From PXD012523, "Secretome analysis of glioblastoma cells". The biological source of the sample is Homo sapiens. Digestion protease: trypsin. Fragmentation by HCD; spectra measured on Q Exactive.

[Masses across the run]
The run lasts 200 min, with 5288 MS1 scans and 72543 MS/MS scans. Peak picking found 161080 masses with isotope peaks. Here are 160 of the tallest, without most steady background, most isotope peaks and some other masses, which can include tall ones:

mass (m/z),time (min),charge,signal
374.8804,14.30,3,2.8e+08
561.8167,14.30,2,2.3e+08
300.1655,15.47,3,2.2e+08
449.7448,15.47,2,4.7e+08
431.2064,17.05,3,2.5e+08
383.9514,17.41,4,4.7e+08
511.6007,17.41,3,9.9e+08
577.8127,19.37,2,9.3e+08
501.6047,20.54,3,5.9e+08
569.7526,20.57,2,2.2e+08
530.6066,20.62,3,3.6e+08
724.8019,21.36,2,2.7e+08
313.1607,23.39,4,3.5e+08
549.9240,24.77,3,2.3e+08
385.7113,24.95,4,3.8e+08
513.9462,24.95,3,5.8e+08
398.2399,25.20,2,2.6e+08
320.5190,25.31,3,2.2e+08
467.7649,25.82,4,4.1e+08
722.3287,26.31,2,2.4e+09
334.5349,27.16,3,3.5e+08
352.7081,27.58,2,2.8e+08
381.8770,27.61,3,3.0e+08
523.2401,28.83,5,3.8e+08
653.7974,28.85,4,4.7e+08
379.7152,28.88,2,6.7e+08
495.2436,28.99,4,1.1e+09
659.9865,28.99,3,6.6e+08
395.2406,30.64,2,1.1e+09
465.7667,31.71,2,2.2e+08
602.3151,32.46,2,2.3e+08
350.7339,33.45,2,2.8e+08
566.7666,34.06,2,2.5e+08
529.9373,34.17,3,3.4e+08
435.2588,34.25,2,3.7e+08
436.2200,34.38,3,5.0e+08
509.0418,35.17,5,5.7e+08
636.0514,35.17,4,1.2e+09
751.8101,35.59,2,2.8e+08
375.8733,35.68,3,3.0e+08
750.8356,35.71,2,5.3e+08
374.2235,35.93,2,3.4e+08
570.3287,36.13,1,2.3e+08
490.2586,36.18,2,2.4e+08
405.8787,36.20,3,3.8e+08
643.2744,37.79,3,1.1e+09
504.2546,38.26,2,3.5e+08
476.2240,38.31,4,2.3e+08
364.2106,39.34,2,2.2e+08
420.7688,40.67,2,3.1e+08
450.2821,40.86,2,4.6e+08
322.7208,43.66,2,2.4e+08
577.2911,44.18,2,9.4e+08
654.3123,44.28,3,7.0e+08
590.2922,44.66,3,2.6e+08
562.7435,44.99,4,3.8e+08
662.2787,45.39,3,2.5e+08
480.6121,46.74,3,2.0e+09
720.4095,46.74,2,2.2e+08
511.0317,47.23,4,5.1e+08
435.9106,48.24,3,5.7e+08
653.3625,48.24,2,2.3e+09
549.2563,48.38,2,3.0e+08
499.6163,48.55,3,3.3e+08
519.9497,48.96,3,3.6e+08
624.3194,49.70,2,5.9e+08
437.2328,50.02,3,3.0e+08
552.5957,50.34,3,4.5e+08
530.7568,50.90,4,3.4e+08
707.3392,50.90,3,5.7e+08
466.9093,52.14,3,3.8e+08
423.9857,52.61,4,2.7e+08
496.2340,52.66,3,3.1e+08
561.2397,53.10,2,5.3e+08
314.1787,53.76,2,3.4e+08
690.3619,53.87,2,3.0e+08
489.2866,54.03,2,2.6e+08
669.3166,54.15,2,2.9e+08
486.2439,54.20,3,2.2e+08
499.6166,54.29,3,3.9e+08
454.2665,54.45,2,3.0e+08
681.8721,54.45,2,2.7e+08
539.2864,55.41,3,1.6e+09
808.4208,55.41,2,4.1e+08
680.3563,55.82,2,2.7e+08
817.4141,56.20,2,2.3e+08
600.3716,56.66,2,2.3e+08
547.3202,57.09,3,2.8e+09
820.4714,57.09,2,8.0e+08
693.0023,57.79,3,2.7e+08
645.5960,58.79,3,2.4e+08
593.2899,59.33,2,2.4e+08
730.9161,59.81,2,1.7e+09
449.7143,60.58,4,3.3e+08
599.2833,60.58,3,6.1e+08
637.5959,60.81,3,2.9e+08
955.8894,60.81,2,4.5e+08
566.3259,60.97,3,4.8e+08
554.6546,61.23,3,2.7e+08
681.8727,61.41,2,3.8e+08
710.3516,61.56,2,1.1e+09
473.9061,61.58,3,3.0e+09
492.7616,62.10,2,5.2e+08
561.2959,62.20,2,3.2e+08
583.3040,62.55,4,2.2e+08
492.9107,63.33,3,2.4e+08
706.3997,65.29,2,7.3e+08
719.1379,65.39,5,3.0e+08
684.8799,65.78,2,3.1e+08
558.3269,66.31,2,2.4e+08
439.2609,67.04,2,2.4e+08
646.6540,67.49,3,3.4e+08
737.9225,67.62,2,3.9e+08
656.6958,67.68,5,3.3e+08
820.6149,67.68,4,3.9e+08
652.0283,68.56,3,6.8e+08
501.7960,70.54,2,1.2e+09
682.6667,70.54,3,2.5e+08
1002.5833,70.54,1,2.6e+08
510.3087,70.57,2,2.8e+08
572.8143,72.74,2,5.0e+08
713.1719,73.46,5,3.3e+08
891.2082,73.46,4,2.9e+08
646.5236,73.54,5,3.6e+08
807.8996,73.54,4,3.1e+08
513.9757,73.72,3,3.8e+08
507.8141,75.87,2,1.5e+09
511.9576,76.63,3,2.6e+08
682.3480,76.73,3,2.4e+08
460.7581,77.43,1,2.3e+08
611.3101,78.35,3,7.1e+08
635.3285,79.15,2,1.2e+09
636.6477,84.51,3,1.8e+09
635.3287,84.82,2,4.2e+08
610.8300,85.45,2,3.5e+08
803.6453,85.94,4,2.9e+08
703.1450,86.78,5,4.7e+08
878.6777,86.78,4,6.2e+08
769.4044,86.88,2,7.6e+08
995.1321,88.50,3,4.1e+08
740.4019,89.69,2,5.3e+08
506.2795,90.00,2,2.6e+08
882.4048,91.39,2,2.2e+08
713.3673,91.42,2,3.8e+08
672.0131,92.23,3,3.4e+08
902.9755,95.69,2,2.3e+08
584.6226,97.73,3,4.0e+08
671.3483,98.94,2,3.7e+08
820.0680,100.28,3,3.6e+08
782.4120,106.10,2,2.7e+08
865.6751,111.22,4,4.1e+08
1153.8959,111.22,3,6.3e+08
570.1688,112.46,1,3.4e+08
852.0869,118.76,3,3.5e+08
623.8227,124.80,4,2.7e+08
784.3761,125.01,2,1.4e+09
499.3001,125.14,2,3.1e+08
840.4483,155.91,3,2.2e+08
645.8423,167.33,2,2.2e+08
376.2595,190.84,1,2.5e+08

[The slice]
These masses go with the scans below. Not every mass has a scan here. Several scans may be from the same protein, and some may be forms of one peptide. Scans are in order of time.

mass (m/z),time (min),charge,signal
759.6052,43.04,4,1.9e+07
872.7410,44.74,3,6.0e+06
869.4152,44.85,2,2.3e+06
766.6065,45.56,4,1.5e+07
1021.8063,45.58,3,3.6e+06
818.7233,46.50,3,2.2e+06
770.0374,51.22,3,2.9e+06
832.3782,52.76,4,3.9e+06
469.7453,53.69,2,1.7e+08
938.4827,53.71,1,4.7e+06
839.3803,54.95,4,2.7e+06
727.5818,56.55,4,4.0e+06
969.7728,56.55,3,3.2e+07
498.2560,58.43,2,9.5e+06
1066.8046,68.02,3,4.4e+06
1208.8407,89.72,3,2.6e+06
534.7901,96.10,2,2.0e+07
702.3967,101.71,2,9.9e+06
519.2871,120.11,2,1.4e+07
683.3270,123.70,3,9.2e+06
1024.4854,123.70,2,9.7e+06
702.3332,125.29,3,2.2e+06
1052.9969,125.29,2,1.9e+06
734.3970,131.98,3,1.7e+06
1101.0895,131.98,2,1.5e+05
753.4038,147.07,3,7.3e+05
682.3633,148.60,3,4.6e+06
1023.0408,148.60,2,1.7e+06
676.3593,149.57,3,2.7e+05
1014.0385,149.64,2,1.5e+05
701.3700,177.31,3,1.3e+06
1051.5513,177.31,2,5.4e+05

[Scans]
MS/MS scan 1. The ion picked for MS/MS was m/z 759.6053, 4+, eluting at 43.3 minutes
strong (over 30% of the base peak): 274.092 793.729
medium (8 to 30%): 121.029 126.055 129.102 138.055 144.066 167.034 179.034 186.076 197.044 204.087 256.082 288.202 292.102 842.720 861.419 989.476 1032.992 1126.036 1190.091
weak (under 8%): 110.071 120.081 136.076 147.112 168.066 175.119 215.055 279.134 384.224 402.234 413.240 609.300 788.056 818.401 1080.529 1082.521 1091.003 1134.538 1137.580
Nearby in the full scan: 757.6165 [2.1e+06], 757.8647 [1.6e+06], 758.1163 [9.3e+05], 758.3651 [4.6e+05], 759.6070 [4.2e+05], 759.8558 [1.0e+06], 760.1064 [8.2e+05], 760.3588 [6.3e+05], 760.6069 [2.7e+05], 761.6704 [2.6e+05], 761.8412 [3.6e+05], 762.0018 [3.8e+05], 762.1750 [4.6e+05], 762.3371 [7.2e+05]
Peak identities: no assignments
Top hit: no peptide assigned

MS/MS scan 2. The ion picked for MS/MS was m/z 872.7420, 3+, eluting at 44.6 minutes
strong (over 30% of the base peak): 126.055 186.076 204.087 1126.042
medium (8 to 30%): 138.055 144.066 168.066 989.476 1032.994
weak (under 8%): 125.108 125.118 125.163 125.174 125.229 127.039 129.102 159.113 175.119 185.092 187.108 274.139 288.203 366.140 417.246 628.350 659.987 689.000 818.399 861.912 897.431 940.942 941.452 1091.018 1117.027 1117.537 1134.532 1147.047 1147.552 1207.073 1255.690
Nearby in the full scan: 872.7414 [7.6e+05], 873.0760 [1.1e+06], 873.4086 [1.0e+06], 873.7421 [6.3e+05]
Peak identities: 1126.042: Y0^2, 204.087: HexNAc, 186.076: HexNAc-H2O, 138.055: HexNAc fragment, 144.066: HexNAc fragment, 1032.994: y18^2, 989.476: y17^2, 168.066: HexNAc-2H2O, 818.399: y13^2, 159.113: a2, 187.108: b2, 366.140: HexHexNAc, 659.987: y17^3, 288.203: y2, 861.912: y14^2, 941.452: y16^2 M+1, 417.246: y3, 175.119: y1, 940.942: y16^2, 185.092: internal-SP, 689.000: y18^3, 897.431: y15^2, 274.139: b3
Top hit: SVSPSASPVVC(cam)YQSNRDELR, carrying O-linked sugar of composition HexNAc1Hex1 (+365.132 Da) at an undetermined site
Estimated confidence: probable
Protein: Follistatin-related protein 1 (FSTL1, Q12841)

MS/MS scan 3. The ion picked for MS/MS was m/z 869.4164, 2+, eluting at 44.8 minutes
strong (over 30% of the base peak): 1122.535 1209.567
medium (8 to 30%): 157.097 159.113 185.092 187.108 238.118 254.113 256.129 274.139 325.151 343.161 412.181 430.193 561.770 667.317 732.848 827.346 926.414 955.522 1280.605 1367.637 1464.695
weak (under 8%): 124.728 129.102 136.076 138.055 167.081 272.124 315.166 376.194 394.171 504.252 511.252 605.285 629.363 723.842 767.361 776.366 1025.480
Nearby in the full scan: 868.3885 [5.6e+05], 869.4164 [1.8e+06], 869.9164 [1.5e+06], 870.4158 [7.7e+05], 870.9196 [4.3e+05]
Peak identities: 1122.535: y9, 1209.567: y10, 827.346: y6, 732.848: y13^2, 343.161: internal-SPSA, 926.414: y7, 187.108: b2, 159.113: a2, 185.092: internal-SP, 256.129: b3-H2O, 1464.695: y13, 1280.605: y11, 561.770: y9^2, 1367.637: y12, 157.097: internal-SP-CO, 254.113: internal-SPS-H2O, 667.317: y5, 274.139: b3, 376.194: y3, 136.076: imm(Y), 776.366: y14^2, 1025.480: y8, 167.081: internal-SP-H2O, 272.124: internal-SPS, 511.252: b6-H2O, 723.842: y13-H2O^2, 504.252: y4, 767.361: y14-H2O^2, 605.285: y10^2
Top hit: SVSPSASPVVC(cam)YQSNR
Estimated confidence: secure
Protein: Follistatin-related protein 1 (FSTL1, Q12841)

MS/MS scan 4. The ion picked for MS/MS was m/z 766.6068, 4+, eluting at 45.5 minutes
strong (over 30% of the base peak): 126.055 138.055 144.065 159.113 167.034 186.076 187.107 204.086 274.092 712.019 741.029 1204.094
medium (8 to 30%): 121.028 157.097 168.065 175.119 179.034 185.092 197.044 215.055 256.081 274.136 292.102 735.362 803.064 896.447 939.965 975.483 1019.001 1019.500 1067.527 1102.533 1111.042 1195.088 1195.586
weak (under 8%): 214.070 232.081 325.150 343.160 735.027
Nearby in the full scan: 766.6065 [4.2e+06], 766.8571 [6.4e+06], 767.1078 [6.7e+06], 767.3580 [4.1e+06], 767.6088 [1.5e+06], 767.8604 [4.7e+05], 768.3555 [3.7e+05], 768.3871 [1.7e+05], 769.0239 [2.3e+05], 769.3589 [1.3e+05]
Peak identities: no assignments
Top hit: none found

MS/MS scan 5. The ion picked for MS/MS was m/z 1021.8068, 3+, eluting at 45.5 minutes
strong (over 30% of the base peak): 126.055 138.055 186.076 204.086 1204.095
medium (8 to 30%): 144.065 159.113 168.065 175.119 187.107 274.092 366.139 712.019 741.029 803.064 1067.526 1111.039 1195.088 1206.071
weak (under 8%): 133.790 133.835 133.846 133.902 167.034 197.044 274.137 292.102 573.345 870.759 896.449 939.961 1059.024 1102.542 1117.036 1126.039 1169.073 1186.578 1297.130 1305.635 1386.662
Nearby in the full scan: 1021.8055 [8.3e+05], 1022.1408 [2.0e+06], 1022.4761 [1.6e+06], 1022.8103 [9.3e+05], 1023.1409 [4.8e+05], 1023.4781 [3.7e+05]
Peak identities: no assignments
Top hit: unassigned

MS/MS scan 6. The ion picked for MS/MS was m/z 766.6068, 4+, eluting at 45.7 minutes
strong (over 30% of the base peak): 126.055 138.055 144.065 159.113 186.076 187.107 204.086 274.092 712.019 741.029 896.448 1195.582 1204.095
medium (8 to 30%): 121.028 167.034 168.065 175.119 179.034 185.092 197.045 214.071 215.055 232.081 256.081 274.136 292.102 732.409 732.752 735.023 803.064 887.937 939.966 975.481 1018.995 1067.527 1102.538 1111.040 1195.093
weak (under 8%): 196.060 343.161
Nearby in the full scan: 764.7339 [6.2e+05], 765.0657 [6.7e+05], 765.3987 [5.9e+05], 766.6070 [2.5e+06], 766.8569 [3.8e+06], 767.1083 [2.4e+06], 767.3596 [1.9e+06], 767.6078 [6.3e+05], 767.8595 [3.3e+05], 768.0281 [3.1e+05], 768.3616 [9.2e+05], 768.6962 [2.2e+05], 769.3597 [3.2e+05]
Peak identities: no assignments
Top hit: unidentified

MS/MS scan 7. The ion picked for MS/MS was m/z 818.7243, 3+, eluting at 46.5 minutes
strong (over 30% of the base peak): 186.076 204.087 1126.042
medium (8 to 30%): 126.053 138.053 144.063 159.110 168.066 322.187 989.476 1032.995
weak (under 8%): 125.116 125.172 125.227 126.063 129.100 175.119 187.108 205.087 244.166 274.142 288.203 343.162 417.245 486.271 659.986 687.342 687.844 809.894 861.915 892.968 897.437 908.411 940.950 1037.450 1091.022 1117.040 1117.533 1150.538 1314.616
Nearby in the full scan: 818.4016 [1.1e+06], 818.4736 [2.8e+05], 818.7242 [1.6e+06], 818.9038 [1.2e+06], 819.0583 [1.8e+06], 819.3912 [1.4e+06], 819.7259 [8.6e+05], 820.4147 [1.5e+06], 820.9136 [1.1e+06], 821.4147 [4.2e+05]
Peak identities: 1126.042: Y0^2, 204.087: HexNAc, 186.076: HexNAc-H2O, 138.053: HexNAc fragment, 144.063: HexNAc fragment, 1032.995: y18^2, 989.476: y17^2, 159.110: a2, 168.066: HexNAc-2H2O, 187.108: b2, 288.203: y2, 175.119: y1, 861.915: y14^2, 940.950: y16^2, 659.986: y17^3, 417.245: y3, 897.437: y15^2, 343.162: internal-SPSA, 274.142: b3
Top hit: SVSPSASPVVC(cam)YQSNRDELR and O-linked sugar of composition HexNAc1 (+203.079 Da), position not fixed by the fragments
Estimated confidence: probable
Protein: Follistatin-related protein 1 (FSTL1, Q12841)

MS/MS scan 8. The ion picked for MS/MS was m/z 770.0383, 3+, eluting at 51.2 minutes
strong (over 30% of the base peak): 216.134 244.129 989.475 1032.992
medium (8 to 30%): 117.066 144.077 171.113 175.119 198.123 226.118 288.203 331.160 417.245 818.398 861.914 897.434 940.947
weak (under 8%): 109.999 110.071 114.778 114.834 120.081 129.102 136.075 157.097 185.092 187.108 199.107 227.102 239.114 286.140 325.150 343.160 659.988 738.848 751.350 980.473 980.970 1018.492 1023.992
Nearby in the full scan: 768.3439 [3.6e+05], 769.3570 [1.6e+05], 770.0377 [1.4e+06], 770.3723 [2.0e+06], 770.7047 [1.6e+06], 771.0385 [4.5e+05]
Peak identities: 216.134: a2, 1032.992: y18^2, 989.475: y17^2, 244.129: b2, 117.066: a1, 818.398: y13^2, 331.160: b3, 940.947: y16^2, 288.203: y2, 861.914: y14^2, 175.119: y1, 897.434: y15^2, 226.118: b2-H2O, 417.245: y3, 1023.992: y18-H2O^2, 185.092: internal-SP, 980.970: y17-NH3^2, 157.097: internal-SP-CO, 659.988: y17^3, 343.160: internal-SPSA, 136.075: imm(Y), 980.473: y17-H2O^2, 187.108: internal-VS
Top hit: (cam)-SVSPSASPVVC(cam)YQSNRDELR
Estimated confidence: uncertain
Protein: Follistatin-related protein 1 (FSTL1, Q12841), if the peptide is right

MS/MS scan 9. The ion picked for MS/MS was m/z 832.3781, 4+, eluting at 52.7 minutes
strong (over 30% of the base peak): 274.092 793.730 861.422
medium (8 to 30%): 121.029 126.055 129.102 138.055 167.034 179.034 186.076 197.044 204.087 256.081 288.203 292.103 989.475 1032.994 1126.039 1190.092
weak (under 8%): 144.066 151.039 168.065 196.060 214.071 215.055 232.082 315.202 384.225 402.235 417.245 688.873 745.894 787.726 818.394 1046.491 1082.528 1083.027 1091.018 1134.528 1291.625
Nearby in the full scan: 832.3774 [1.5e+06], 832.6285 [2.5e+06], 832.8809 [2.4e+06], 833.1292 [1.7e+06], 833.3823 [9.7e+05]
Peak identities: no assignments
Top hit: not identified

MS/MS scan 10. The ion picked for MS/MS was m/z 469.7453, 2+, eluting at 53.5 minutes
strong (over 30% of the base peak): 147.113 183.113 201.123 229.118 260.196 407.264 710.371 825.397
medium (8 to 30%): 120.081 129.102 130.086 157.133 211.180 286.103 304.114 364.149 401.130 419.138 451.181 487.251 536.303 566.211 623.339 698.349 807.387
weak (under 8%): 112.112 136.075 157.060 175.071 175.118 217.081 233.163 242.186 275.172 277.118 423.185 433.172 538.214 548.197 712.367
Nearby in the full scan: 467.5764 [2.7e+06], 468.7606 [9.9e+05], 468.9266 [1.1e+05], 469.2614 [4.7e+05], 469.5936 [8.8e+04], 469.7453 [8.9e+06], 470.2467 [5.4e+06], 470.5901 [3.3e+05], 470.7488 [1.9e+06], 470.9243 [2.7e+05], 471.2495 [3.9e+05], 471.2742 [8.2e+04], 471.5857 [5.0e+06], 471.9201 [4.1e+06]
Peak identities: 710.371: y6, 825.397: y7, 201.123: a2, 229.118: b2, 260.196: y2, 407.264: y3, 147.113: y1, 807.387: y7-H2O, 129.102: y1-H2O, 304.114: internal-SSE, 120.081: imm(F), 623.339: y5, 451.181: internal-SSEF, 130.086: y1-NH3, 286.103: internal-SSE-H2O, 419.138: internal-DSSE, 364.149: internal-SEF, 536.303: y4, 277.118: internal-EF, 217.081: internal-SE, 157.060: internal-SS-H2O, 175.071: internal-SS, 242.186: y2-H2O
Top hit: LDSSEFLK
Estimated confidence: secure
Protein: Follistatin-related protein 1 (FSTL1, Q12841)

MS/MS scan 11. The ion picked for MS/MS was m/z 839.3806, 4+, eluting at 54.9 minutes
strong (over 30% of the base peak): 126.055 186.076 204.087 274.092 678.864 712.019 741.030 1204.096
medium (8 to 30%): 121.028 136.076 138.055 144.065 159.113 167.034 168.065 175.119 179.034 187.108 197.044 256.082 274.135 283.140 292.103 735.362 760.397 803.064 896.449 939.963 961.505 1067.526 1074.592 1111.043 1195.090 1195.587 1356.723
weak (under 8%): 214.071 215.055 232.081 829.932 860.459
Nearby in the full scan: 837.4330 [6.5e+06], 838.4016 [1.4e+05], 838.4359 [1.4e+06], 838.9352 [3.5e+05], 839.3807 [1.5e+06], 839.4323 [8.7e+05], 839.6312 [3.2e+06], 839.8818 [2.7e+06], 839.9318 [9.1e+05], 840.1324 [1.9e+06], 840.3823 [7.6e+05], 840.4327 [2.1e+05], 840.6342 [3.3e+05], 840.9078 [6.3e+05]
Peak identities: no assignments
Top hit: unknown

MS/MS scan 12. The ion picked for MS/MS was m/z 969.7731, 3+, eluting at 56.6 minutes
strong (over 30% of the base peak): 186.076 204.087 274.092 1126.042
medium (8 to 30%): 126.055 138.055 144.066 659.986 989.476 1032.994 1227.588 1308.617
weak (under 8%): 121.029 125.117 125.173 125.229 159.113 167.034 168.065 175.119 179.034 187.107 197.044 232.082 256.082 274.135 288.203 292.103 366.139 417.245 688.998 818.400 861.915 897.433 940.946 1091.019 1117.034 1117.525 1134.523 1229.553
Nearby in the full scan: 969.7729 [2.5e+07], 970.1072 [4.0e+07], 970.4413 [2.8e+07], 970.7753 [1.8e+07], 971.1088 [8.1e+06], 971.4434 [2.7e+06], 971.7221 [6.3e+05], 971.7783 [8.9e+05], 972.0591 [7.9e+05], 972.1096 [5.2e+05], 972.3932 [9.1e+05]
Peak identities: 1126.042: Y0^2, 204.087: HexNAc, 186.076: HexNAc-H2O, 274.092: NeuAc-H2O, 1227.588: Y1^2, 144.066: HexNAc fragment, 138.055: HexNAc fragment, 1032.994: y18^2, 989.476: y17^2, 659.986: y17^3, 292.103: NeuAc, 159.113: a2, 168.065: HexNAc-2H2O, 288.203: y2, 818.400: y13^2, 187.107: b2, 861.915: y14^2, 417.245: y3, 688.998: y18^3, 366.139: HexHexNAc, 897.433: y15^2, 940.946: y16^2, 175.119: y1
Top hit: SVSPSASPVVC(cam)YQSNRDELR with O-linked sugar of composition HexNAc1Hex1NeuAc1 (+656.228 Da) (unlocalised)
Estimated confidence: probable
Protein: Follistatin-related protein 1 (FSTL1, Q12841)

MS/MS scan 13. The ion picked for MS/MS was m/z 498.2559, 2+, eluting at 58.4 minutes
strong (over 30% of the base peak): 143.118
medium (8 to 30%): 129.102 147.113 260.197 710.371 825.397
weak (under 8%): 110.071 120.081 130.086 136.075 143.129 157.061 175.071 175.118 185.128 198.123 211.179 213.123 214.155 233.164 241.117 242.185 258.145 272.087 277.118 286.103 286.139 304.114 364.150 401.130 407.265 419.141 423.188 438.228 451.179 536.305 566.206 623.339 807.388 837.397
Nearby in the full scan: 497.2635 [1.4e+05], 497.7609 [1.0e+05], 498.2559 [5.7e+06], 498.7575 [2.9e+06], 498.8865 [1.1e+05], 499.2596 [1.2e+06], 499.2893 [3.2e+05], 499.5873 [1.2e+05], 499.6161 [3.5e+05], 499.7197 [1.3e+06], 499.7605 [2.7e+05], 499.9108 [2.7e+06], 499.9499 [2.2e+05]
Against scan 10, this peptide measures about 57.02 Da heavier. The peaks in common include that scan's y1, y2, y3, y4, y5, y6 and y7. Shifted by that mass: scan 10's b2 to 286.139.
Peak identities: 143.118: a1, 825.397: y7, 710.371: y6, 147.113: y1, 129.102: y1-H2O, 260.197: y2, 120.081: imm(F), 407.265: y3, 130.086: y1-NH3, 286.139: b2, 258.145: a2, 623.339: y5, 451.179: internal-SSEF, 157.061: internal-SS-H2O, 304.114: internal-SSE, 364.150: internal-SEF, 536.305: y4, 286.103: internal-SSE-H2O, 419.141: internal-DSSE, 807.388: y7-H2O, 175.071: internal-SS, 277.118: internal-EF, 242.185: y2-H2O
Top hit: (cam)-LDSSEFLK
Estimated confidence: probable
Protein: Follistatin-related protein 1 (FSTL1, Q12841)

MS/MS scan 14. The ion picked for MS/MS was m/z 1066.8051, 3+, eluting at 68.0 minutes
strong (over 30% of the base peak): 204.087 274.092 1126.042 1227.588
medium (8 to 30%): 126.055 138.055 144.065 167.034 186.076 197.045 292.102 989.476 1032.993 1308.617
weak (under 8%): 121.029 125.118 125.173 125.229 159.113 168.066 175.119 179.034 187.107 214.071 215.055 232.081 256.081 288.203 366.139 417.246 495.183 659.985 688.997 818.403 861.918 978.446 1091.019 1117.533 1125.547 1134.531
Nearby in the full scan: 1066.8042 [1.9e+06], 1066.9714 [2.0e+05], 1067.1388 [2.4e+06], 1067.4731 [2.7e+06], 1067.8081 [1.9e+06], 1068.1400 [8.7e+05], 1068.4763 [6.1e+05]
Peak identities: no assignments
Top hit: unidentified

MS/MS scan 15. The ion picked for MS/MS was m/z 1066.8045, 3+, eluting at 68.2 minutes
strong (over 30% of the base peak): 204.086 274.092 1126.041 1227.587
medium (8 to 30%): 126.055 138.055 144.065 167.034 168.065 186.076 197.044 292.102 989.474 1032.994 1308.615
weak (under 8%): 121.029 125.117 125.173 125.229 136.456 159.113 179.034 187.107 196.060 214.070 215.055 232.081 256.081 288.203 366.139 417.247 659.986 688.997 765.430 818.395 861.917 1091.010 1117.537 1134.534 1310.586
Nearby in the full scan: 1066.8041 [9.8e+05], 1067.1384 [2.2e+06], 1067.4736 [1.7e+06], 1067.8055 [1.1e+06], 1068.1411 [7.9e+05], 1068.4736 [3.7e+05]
Peak identities: no assignments
Top hit: no reliable match

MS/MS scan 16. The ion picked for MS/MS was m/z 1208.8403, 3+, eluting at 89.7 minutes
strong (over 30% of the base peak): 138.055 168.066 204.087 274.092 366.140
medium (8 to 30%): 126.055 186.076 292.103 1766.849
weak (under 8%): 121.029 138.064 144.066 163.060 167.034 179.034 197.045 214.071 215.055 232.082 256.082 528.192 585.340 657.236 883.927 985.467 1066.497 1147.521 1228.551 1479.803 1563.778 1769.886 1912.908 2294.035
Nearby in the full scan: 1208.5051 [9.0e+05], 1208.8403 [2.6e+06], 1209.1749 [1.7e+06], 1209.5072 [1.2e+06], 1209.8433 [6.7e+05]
Peak identities: no assignments
Top hit: no confident match

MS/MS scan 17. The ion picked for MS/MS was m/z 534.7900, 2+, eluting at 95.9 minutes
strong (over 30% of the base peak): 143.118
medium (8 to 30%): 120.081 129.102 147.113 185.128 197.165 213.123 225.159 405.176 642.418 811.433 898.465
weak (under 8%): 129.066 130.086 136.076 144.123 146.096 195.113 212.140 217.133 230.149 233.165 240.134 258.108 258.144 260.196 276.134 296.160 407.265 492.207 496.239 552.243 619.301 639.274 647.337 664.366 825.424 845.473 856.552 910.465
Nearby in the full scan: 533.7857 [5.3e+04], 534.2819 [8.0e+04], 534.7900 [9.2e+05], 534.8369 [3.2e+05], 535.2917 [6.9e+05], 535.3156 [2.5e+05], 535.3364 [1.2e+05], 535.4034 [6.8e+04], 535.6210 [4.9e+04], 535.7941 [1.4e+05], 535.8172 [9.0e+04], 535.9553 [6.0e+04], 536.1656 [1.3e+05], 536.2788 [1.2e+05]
Peak identities: 143.118: a1, 120.081: imm(F), 898.465: y7, 811.433: y6, 147.113: y1, 129.102: y1-H2O, 405.176: internal-FQE, 407.265: y3, 130.086: y1-NH3, 276.134: internal-FQ, 230.149: a2, 260.196: y2, 144.123: a1 M+1, 664.366: y5, 492.207: internal-SFQE, 240.134: b2-H2O, 258.108: internal-QE, 258.144: b2, 647.337: y5-NH3, 552.243: internal-FQEF
Top hit: (cam)-LSFQEFLK
Estimated confidence: probable
Protein: Follistatin-related protein 1 (FSTL1, Q12841)

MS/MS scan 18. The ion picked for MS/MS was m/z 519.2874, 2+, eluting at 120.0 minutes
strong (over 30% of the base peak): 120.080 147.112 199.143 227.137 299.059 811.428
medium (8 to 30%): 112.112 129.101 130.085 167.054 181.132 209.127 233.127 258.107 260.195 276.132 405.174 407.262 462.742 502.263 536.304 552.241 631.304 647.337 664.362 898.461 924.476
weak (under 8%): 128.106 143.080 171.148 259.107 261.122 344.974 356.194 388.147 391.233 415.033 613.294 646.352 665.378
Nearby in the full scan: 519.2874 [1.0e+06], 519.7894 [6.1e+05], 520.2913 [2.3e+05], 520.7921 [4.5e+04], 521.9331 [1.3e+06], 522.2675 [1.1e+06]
Relative to scan 17, this peptide measures about 31.01 Da lighter. Recurring here: that scan's y1, y2, y3, y5, y6 and y7. Moved by the same mass: scan 17's b2 to 227.137.
Peak identities: 199.143: a2, 811.428: y6, 227.137: b2, 120.080: imm(F), 147.112: y1, 405.174: internal-FQE, 112.112: a1, 130.085: y1-NH3, 209.127: b2-H2O, 129.101: y1-H2O, 664.362: y5, 631.304: b5, 407.262: y3, 260.195: y2, 276.132: internal-FQ, 536.304: y4, 647.337: y5-NH3, 258.107: internal-QE, 502.263: b4, 898.461: y7, 552.241: internal-FQEF, 356.194: b3-H2O, 646.352: y5-H2O, 613.294: b5-H2O
Top hit: (+26)-LSFQEFLK
Estimated confidence: favoured
Protein: Follistatin-related protein 1 (FSTL1, Q12841), if the peptide is right

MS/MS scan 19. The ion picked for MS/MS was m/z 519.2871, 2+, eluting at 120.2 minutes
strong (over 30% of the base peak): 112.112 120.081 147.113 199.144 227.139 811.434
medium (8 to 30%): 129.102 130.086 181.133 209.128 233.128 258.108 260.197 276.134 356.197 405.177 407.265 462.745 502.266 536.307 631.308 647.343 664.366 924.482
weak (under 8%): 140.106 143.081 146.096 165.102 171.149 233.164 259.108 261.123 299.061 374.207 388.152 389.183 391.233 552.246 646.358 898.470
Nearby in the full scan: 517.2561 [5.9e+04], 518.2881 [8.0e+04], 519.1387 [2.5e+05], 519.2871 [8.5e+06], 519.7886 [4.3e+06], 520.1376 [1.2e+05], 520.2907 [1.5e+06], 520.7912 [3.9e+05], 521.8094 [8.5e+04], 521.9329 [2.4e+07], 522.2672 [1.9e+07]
Against scan 17, the neutral mass is about 31.01 Da lighter. Shared peaks include that scan's y1, y2, y3, y5, y6 and y7. Moved by the same mass: that scan's b2 to 227.139.
Peak identities: 199.144: a2, 811.434: y6, 227.139: b2, 147.113: y1, 120.081: imm(F), 112.112: a1, 405.177: internal-FQE, 130.086: y1-NH3, 209.128: b2-H2O, 631.308: b5, 129.102: y1-H2O, 664.366: y5, 407.265: y3, 647.343: y5-NH3, 260.197: y2, 536.307: y4, 276.134: internal-FQ, 502.266: b4, 258.108: internal-QE, 356.197: b3-H2O, 898.470: y7, 552.246: internal-FQEF, 646.358: y5-H2O, 374.207: b3, 140.106: b1
Top hit: (+26)-LSFQEFLK
Estimated confidence: probable
Protein: Follistatin-related protein 1 (FSTL1, Q12841)

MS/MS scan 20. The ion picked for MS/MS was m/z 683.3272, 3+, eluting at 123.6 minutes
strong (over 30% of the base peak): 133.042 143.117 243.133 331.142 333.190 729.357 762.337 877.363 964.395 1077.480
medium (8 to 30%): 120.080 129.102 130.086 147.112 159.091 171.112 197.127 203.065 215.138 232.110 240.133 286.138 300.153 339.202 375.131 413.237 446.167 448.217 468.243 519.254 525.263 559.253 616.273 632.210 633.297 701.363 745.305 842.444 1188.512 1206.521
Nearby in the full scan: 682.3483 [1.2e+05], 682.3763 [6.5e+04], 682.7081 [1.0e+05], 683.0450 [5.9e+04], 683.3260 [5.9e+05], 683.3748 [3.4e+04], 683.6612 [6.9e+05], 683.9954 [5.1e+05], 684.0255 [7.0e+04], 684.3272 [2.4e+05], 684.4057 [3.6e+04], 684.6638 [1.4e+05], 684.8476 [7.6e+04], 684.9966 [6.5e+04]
Peak identities: 964.395: y8, 333.190: y2, 143.117: a2, 133.042: imm(C(cam)), 729.357: b7, 877.363: y7, 1077.480: y9, 331.142: b3, 243.133: internal-IE, 762.337: y6, 215.138: internal-IE-CO, 448.217: y3, 159.091: imm(W), 616.273: b6, 1206.521: y10, 375.131: internal-C(cam)VD, 633.297: y5, 147.112: y1, 171.112: b2, 300.153: internal-DAL, 129.102: y1-H2O, 446.167: internal-C(cam)VDA, 519.254: y4, 130.086: y1-NH3, 842.444: b8, 286.138: internal-VDA, 745.305: y6-NH3, 203.065: internal-SD, 701.363: a7, 1188.512: y10-H2O, 413.237: internal-DALI
Top hit: GLC(cam)VDALIELSDENADWK
Estimated confidence: secure
Protein: Follistatin-related protein 1 (FSTL1, Q12841)

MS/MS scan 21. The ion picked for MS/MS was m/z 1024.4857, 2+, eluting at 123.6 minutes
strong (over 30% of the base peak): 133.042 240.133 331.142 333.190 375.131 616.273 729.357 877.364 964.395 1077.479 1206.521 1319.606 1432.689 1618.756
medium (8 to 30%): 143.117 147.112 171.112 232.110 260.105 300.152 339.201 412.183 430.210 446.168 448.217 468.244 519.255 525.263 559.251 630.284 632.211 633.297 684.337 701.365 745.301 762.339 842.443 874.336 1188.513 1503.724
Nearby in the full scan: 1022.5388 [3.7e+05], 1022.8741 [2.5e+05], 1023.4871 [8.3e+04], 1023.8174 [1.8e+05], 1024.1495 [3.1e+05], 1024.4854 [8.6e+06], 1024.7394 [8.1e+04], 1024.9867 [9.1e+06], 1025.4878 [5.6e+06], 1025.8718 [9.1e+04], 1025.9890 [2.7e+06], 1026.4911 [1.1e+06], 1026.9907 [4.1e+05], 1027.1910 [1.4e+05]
The same neutral mass as scan 20, in a different charge state and at about the same time. Shared peaks include that scan's y3, y4, y5, y6, y7, y8, y9 and y10.
Peak identities: 1206.521: y10, 331.142: b3, 1319.606: y11, 133.042: imm(C(cam)), 964.395: y8, 333.190: y2, 1077.479: y9, 375.131: internal-C(cam)VD, 729.357: b7, 1432.689: y12, 877.364: y7, 616.273: b6, 1618.756: y14, 633.297: y5, 448.217: y3, 762.339: y6, 232.110: internal-C(cam)V-CO, 446.168: internal-C(cam)VDA, 1188.513: y10-H2O, 1503.724: y13, 519.255: y4, 147.112: y1, 171.112: b2, 260.105: internal-C(cam)V, 143.117: a2, 300.152: internal-DAL, 701.365: a7, 842.443: b8, 430.210: b4
Top hit: GLC(cam)VDALIELSDENADWK
Estimated confidence: secure
Protein: Follistatin-related protein 1 (FSTL1, Q12841)

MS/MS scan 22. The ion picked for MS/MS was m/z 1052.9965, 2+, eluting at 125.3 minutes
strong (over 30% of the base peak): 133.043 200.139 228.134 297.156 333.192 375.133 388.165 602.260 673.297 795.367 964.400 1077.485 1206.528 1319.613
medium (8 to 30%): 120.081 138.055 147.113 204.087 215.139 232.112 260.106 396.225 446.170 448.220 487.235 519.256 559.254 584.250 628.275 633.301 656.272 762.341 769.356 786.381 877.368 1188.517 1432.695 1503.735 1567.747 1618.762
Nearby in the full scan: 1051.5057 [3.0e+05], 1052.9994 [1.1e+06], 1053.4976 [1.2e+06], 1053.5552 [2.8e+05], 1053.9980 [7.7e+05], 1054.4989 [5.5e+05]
Against scan 20, this peptide measures about 57.02 Da heavier. Recurring here: scan 20's y3, y4, y5, y6, y7, y8, y9 and y10. Moved by the same mass: that scan's b2 to 228.134, b3 to 388.165, b6 to 673.297, b7 to 786.381.
Peak identities: 200.139: a2, 388.165: b3, 228.134: b2, 1206.528: y10, 1319.613: y11, 673.297: b6, 333.192: y2, 964.400: y8, 375.133: internal-C(cam)VD, 1077.485: y9, 133.043: imm(C(cam)), 602.260: b5, 1432.695: y12, 786.381: b7, 1618.762: y14, 232.112: internal-C(cam)V-CO, 762.341: y6, 633.301: y5, 487.235: b4, 448.220: y3, 446.170: internal-C(cam)VDA, 877.368: y7, 584.250: b5-H2O, 260.106: internal-C(cam)V, 1503.735: y13, 519.256: y4, 147.113: y1, 1188.517: y10-H2O
Top hit: (cam)-GLC(cam)VDALIELSDENADWK
Estimated confidence: uncertain
Protein: Follistatin-related protein 1 (FSTL1, Q12841), if the peptide is right

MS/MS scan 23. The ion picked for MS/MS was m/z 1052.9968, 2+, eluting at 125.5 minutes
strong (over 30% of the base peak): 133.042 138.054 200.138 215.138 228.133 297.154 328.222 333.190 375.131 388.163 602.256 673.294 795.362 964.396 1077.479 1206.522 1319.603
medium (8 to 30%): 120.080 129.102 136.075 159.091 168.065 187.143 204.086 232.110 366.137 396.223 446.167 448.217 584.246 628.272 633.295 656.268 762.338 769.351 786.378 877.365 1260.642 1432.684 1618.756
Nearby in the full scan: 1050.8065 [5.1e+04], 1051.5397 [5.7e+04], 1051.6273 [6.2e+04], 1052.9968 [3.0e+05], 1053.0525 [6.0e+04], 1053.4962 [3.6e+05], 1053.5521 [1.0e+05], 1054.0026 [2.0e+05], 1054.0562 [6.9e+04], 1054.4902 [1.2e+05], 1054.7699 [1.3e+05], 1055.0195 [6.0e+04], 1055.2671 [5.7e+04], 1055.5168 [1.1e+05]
Compared with scan 20, this peptide measures about 57.02 Da heavier. Shared peaks include scan 20's y2, y3, y5, y6, y7, y8, y9 and y10. Shifted by that mass: scan 20's b2 to 228.133, b3 to 388.163, b6 to 673.294, b7 to 786.378.
Peak identities: 200.138: a2, 388.163: b3, 228.133: b2, 1206.522: y10, 1319.603: y11, 673.294: b6, 964.396: y8, 333.190: y2, 375.131: internal-C(cam)VD, 133.042: imm(C(cam)), 1077.479: y9, 602.256: b5, 129.102: y1-H2O, 1432.684: y12, 786.378: b7, 1618.756: y14, 633.295: y5, 762.338: y6, 446.167: internal-C(cam)VDA, 877.365: y7, 448.217: y3, 159.091: imm(W), 584.246: b5-H2O
Top hit: (cam)-GLC(cam)VDALIELSDENADWK
Estimated confidence: uncertain
Protein: Follistatin-related protein 1 (FSTL1, Q12841), if the peptide is right

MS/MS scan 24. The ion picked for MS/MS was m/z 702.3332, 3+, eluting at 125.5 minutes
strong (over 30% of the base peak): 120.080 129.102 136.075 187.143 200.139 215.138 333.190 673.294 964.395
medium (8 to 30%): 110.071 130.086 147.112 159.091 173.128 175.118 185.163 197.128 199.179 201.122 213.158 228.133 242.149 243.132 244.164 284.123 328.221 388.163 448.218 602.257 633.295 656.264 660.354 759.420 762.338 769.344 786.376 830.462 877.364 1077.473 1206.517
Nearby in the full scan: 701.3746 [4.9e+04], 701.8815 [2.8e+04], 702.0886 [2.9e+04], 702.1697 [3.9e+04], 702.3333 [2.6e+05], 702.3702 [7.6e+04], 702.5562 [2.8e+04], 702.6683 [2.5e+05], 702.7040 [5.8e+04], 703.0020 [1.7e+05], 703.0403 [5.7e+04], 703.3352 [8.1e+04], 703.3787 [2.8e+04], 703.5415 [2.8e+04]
Compared with scan 20, the neutral mass is about 57.02 Da heavier. The peaks in common include that scan's y2, y3, y5, y6, y7, y8, y9 and y10. Shifted by that mass: scan 20's b2 to 228.133, b3 to 388.163, b6 to 673.294, b7 to 786.376.
Peak identities: 129.102: y1-H2O, 964.395: y8, 215.138: internal-IE-CO, 200.139: a2, 333.190: y2, 673.294: b6, 147.112: y1, 786.376: b7, 159.091: imm(W), 1077.473: y9, 243.132: internal-IE, 877.364: y7, 228.133: b2, 388.163: b3, 173.128: internal-LS-CO, 130.086: y1-NH3, 201.122: internal-LS, 448.218: y3, 602.257: b5, 633.295: y5, 1206.517: y10, 762.338: y6
Top hit: (cam)-GLC(cam)VDALIELSDENADWK
Estimated confidence: favoured
Protein: Follistatin-related protein 1 (FSTL1, Q12841), if the peptide is right

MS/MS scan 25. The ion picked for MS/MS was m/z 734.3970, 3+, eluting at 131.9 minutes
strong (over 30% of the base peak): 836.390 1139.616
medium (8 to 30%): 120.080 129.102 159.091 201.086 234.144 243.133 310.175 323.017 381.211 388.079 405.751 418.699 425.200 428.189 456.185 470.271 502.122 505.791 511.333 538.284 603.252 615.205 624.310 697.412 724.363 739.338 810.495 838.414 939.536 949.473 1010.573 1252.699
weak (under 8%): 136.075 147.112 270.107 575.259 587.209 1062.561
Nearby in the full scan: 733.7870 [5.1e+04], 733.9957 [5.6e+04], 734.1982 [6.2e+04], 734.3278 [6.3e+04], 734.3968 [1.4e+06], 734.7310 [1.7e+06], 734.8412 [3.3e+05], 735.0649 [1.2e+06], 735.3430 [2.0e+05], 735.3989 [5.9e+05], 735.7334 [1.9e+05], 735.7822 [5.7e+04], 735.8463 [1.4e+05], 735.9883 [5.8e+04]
Peak identities: 836.390: y7, 1139.616: b9, 697.412: b5, 939.536: b7, 1252.699: b10, 418.699: y7^2, 949.473: y8, 624.310: y5, 159.091: imm(W), 810.495: b6, 511.333: b4, 201.086: internal-EA, 381.211: y3, 1010.573: b8, 129.102: y1-H2O, 470.271: b7^2, 405.751: b6^2, 456.185: internal-PDGW, 505.791: b8^2, 120.080: imm(F), 603.252: internal-PDGWF, 739.338: y6, 234.144: y2, 243.133: internal-LE, 147.112: y1, 270.107: internal-PDG, 1062.561: y9
Top hit: RIIQWLEAEIIPDGWFSK
Estimated confidence: secure
Protein: Follistatin-related protein 1 (FSTL1, Q12841)

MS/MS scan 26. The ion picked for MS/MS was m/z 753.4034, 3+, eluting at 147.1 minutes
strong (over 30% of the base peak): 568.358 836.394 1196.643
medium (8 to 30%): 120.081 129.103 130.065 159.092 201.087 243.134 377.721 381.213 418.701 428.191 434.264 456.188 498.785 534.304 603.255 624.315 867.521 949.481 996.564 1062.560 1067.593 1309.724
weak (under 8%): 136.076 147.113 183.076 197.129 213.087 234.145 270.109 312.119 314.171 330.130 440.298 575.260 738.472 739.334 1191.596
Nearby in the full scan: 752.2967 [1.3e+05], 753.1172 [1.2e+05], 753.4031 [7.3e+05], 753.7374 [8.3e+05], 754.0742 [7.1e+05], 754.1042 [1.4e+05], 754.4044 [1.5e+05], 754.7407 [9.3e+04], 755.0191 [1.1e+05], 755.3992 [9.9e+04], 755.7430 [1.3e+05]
Relative to scan 25, the neutral mass is about 57.02 Da heavier. The peaks in common include that scan's y2, y3, y5, y6, y7, y7^2, y8 and y9. Shifted by that mass, divided by the ion's charge: scan 25's b4 to 568.358, b6 to 867.521, b6^2 to 434.264, b7 to 996.564, b7^2 to 498.785.
Peak identities: 836.394: y7, 1196.643: b9, 568.358: b4, 498.785: b7^2, 996.564: b7, 949.481: y8, 159.092: imm(W), 434.264: b6^2, 624.315: y5, 867.521: b6, 201.087: internal-EA, 418.701: y7^2, 243.134: internal-LE, 1309.724: b10, 381.213: y3, 120.081: imm(F), 534.304: b8^2, 1067.593: b8, 377.721: b5^2, 129.103: y1-H2O, 1062.560: y9, 456.188: internal-PDGW, 603.255: internal-PDGWF, 440.298: b3, 314.171: internal-LEA, 270.109: internal-PDG, 312.119: internal-EAE-H2O, 234.145: y2, 330.130: internal-EAE, 183.076: internal-EA-H2O, 213.087: internal-PD, 1191.596: y10, 739.334: y6, 147.113: y1
Top hit: (cam)-RIIQWLEAEIIPDGWFSK
Estimated confidence: favoured
Protein: Follistatin-related protein 1 (FSTL1, Q12841), if the peptide is right

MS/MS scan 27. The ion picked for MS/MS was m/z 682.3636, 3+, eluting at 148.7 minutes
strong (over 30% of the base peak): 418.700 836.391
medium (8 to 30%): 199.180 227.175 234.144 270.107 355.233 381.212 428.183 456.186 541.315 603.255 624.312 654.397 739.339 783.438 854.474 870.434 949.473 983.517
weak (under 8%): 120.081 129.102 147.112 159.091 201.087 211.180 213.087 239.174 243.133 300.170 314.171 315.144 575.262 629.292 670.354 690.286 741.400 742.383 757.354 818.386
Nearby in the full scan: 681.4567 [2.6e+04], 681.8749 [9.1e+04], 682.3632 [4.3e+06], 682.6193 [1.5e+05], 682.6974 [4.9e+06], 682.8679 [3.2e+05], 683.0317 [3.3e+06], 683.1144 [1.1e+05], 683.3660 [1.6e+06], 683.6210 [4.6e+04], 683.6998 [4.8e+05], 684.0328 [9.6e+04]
Compared with scan 25, this peptide measures about 156.10 Da lighter. The peaks in common include scan 25's y1, y2, y3, y5, y6, y7, y7^2 and y8. Moved by the same mass: that scan's b4 to 355.233 (b3 here), b5 to 541.315 (b4 here), b6 to 654.397 (b5 here), b7 to 783.438 (b6 here), b8 to 854.474 (b7 here).
Peak identities: 836.391: y7, 418.700: y7^2, 624.312: y5, 983.517: b8, 739.339: y6, 199.180: a2, 381.212: y3, 355.233: b3, 541.315: b4, 854.474: b7, 456.186: internal-PDGW, 234.144: y2, 603.255: internal-PDGWF, 949.473: y8, 227.175: b2, 654.397: b5, 783.438: b6, 270.107: internal-PDG, 213.087: internal-PD, 201.087: internal-EA, 300.170: internal-WL, 243.133: internal-LE, 818.386: y7-H2O, 159.091: imm(W), 120.081: imm(F), 314.171: internal-LEA, 129.102: y1-H2O, 690.286: internal-PDGWFS, 315.144: internal-QW, 147.112: y1
Top hit: IIQWLEAEIIPDGWFSK
Estimated confidence: secure
Protein: Follistatin-related protein 1 (FSTL1, Q12841)

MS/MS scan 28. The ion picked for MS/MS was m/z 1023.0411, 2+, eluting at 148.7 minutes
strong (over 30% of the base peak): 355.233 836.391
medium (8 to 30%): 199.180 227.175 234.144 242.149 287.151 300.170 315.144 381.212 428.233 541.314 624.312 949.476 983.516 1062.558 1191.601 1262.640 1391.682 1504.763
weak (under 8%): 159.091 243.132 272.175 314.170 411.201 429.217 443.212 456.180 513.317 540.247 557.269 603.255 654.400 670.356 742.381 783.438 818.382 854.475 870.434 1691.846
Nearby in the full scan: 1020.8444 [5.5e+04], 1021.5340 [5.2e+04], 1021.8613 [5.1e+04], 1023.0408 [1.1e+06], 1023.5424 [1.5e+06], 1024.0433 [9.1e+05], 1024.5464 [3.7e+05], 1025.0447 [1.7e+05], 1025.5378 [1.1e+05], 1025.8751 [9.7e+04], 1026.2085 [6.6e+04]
Same neutral mass as scan 27, in a different charge state and at about the same time. The peaks in common include scan 27's b6, b7, b8, y2, y3, y5, y7 and y8.
Peak identities: 836.391: y7, 355.233: b3, 949.476: y8, 624.312: y5, 199.180: a2, 541.314: b4, 227.175: b2, 1391.682: y12, 1262.640: y11, 381.212: y3, 1062.558: y9, 315.144: internal-QW, 242.149: internal-IQ, 1191.601: y10, 983.516: b8, 300.170: internal-WL, 1504.763: y13, 234.144: y2, 287.151: internal-QW-CO, 243.132: internal-LE, 314.170: internal-LEA, 513.317: a4, 603.255: internal-PDGWF, 654.400: b5, 818.382: y7-H2O, 443.212: internal-LEAE, 272.175: internal-WL-CO, 854.475: b7, 557.269: internal-QWLE, 159.091: imm(W), 783.438: b6
Top hit: IIQWLEAEIIPDGWFSK
Estimated confidence: secure
Protein: Follistatin-related protein 1 (FSTL1, Q12841)

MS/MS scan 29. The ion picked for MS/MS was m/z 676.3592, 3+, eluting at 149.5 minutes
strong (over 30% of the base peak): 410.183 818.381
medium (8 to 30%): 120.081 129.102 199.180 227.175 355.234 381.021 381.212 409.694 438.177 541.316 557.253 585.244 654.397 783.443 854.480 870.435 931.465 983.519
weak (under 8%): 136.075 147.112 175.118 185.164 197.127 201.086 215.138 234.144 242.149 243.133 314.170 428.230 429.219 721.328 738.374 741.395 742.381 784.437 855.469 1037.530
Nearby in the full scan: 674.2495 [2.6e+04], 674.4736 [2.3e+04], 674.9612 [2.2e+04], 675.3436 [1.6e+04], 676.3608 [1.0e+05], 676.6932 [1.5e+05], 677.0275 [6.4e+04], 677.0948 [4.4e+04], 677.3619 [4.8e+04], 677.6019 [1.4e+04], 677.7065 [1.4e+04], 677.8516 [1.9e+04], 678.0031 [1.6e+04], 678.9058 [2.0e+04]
Against scan 28, the neutral mass is about 18.01 Da lighter. Recurring here: scan 28's b3, b4, b5, b6, b7, b8, y2 and y3. Shifted by that mass: that scan's y7 to 818.381, y8 to 931.465.
Peak identities: 818.381: y7, 409.694: y7^2, 199.180: a2, 983.519: b8, 438.177: internal-PD(-h2o)GW, 120.081: imm(F), 129.102: y1-H2O, 585.244: internal-PD(-h2o)GWF, 227.175: b2, 381.212: y3, 931.465: y8, 854.480: b7, 783.443: b6, 541.316: b4, 355.234: b3, 654.397: b5, 201.086: internal-EA, 147.112: y1, 234.144: y2, 242.149: internal-IQ, 721.328: y6, 428.230: internal-IQW, 243.133: internal-LE, 314.170: internal-LEA, 215.138: internal-LE-CO
Top hit: IIQWLEAEIIPD(-h2o)GWFSK
Estimated confidence: probable
Protein: Follistatin-related protein 1 (FSTL1, Q12841)

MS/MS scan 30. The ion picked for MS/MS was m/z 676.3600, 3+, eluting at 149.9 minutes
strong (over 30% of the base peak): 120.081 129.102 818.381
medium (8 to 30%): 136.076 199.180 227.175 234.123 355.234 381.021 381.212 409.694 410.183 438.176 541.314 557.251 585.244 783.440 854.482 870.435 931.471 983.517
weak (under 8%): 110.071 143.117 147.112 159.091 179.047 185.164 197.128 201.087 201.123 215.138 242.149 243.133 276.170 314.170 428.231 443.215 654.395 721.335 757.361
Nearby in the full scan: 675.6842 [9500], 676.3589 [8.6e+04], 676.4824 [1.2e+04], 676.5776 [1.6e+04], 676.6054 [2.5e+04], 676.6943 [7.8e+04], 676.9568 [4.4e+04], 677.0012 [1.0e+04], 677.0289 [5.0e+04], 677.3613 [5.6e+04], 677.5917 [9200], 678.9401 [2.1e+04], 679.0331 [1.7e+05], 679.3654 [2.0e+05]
Same precursor as scan 29 and at about the same time. The peaks in common include scan 29's b7, b8, y1, y3, y6, y7, y7^2 and y8.
Peak identities: 818.381: y7, 120.081: imm(F), 129.102: y1-H2O, 199.180: a2, 983.517: b8, 409.694: y7^2, 438.176: internal-PD(-h2o)GW, 931.471: y8, 585.244: internal-PD(-h2o)GWF, 381.212: y3, 854.482: b7, 227.175: b2, 355.234: b3, 541.314: b4, 783.440: b6, 654.395: b5, 147.112: y1, 243.133: internal-LE, 242.149: internal-IQ, 201.087: internal-EA, 159.091: imm(W), 428.231: internal-IQW, 721.335: y6, 314.170: internal-LEA, 215.138: internal-LE-CO, 443.215: internal-LEAE
Top hit: IIQWLEAEIIPD(-h2o)GWFSK
Estimated confidence: probable
Protein: Follistatin-related protein 1 (FSTL1, Q12841)

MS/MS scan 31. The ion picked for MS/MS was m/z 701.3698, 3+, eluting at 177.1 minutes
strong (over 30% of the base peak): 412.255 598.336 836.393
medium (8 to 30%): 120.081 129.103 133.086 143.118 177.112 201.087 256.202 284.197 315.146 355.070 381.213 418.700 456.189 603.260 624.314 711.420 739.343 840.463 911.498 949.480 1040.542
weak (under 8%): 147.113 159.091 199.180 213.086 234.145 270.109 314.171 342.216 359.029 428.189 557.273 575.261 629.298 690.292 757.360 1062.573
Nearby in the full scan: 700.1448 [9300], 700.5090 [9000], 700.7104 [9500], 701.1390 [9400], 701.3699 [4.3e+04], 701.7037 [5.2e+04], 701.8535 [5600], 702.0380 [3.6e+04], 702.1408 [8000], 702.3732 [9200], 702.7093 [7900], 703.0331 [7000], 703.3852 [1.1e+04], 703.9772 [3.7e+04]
Relative to scan 27, this peptide measures about 57.02 Da heavier. Recurring here: that scan's y1, y2, y3, y5, y6, y7, y7^2 and y8. Shifted by that mass: that scan's b2 to 284.197, b3 to 412.255, b4 to 598.336, b5 to 711.420, b6 to 840.463.
Peak identities: 836.393: y7, 412.255: b3, 598.336: b4, 624.314: y5, 418.700: y7^2, 143.118: a1, 840.463: b6, 256.202: a2, 711.420: b5, 911.498: b7, 381.213: y3, 201.087: internal-EA, 284.197: b2, 949.480: y8, 739.343: y6, 456.189: internal-PDGW, 120.081: imm(F), 129.103: y1-H2O, 1040.542: b8, 603.260: internal-PDGWF, 315.146: internal-QW, 557.273: internal-QWLE, 270.109: internal-PDG, 690.292: internal-PDGWFS, 234.145: y2, 213.086: internal-PD, 147.113: y1, 314.171: internal-LEA, 159.091: imm(W)
Top hit: (cam)-IIQWLEAEIIPDGWFSK
Estimated confidence: favoured
Protein: Follistatin-related protein 1 (FSTL1, Q12841), if the peptide is right

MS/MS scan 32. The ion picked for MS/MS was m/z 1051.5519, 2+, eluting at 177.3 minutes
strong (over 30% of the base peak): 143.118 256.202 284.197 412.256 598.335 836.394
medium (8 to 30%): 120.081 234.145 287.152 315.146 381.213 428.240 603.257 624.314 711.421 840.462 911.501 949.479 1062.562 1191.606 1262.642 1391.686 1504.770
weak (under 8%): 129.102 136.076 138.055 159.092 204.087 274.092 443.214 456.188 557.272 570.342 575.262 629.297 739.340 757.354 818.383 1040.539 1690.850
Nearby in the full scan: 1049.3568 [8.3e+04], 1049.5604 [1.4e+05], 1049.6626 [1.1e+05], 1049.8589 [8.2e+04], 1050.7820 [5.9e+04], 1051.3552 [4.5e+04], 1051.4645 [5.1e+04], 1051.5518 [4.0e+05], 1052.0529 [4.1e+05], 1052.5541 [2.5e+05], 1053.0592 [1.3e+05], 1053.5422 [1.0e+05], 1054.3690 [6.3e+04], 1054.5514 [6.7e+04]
Compared with scan 27, the neutral mass is about 57.02 Da heavier. The peaks in common include scan 27's y2, y3, y5, y6, y7 and y8. Moved by the same mass: that scan's b2 to 284.197, b3 to 412.256, b4 to 598.335, b5 to 711.421, b6 to 840.462.
Peak identities: 836.394: y7, 412.256: b3, 256.202: a2, 143.118: a1, 284.197: b2, 598.335: b4, 624.314: y5, 949.479: y8, 711.421: b5, 315.146: internal-QW, 1391.686: y12, 381.213: y3, 840.462: b6, 1262.642: y11, 1062.562: y9, 1191.606: y10, 1504.770: y13, 911.501: b7, 234.145: y2, 287.152: internal-QW-CO, 603.257: internal-PDGWF, 120.081: imm(F), 1040.539: b8, 129.102: y1-H2O, 557.272: internal-QWLE, 818.383: y7-H2O, 1690.850: y14, 570.342: a4, 159.092: imm(W), 443.214: internal-LEAE, 739.340: y6, 456.188: internal-PDGW
Top hit: (cam)-IIQWLEAEIIPDGWFSK
Estimated confidence: favoured
Protein: Follistatin-related protein 1 (FSTL1, Q12841), if the peptide is right

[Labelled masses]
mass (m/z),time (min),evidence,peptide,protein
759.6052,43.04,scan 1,not assigned,-
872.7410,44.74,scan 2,SVSPSASPVVC(cam)YQSNRDELR with O-linked sugar of composition HexNAc1Hex1 (+365.132 Da) (unlocalised),FSTL1
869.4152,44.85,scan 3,SVSPSASPVVC(cam)YQSNR,FSTL1
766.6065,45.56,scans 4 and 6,not assigned,-
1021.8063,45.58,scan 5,not assigned,-
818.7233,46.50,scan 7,SVSPSASPVVC(cam)YQSNRDELR with O-linked sugar of composition HexNAc1 (+203.079 Da); the site is not settled,FSTL1
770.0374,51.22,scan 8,(cam)-SVSPSASPVVC(cam)YQSNRDELR (only a guess),"FSTL1, if the peptide is right"
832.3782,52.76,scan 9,not assigned,-
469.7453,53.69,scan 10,LDSSEFLK,FSTL1
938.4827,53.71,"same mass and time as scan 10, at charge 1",LDSSEFLK,FSTL1
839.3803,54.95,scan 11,not assigned,-
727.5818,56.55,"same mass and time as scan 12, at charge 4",SVSPSASPVVC(cam)YQSNRDELR + O-linked sugar of composition HexNAc1Hex1NeuAc1 (+656.228 Da) (site open),FSTL1
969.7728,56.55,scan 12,"SVSPSASPVVC(cam)YQSNRDELR and O-linked sugar of composition HexNAc1Hex1NeuAc1 (+656.228 Da), position not fixed by the fragments",FSTL1
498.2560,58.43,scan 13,(cam)-LDSSEFLK,FSTL1
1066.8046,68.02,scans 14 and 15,not assigned,-
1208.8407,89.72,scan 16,not assigned,-
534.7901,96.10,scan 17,(cam)-LSFQEFLK,FSTL1
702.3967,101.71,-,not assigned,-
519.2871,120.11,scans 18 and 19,(+26)-LSFQEFLK,FSTL1
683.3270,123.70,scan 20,GLC(cam)VDALIELSDENADWK,FSTL1
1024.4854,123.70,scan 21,GLC(cam)VDALIELSDENADWK,FSTL1
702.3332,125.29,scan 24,(cam)-GLC(cam)VDALIELSDENADWK (uncertain),"FSTL1, if the peptide is right"
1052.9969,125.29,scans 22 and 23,(cam)-GLC(cam)VDALIELSDENADWK (uncertain),"FSTL1, if the peptide is right"
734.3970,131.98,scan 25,RIIQWLEAEIIPDGWFSK,FSTL1
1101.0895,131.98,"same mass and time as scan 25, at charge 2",RIIQWLEAEIIPDGWFSK,FSTL1
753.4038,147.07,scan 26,(cam)-RIIQWLEAEIIPDGWFSK (uncertain),"FSTL1, if the peptide is right"
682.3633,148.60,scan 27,IIQWLEAEIIPDGWFSK,FSTL1
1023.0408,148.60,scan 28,IIQWLEAEIIPDGWFSK,FSTL1
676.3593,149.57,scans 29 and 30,IIQWLEAEIIPD(-h2o)GWFSK,FSTL1
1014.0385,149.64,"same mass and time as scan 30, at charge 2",IIQWLEAEIIPD(-h2o)GWFSK,FSTL1
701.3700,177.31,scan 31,(cam)-IIQWLEAEIIPDGWFSK (uncertain),"FSTL1, if the peptide is right"
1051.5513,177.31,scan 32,(cam)-IIQWLEAEIIPDGWFSK (uncertain),"FSTL1, if the peptide is right"

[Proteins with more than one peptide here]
- Scans 2, 3, 7, 10, 12, 13, 17, 19, 20, 21, 25, 27, 28, 29 and 30: 7 peptides of Follistatin-related protein 1 (FSTL1, Q12841). These scans cover residues 103-122, 124-141, 163-170 and 195-220 of its 308 residues. Scans 8, 18, 22, 23, 24, 26, 31 and 32 may belong here too.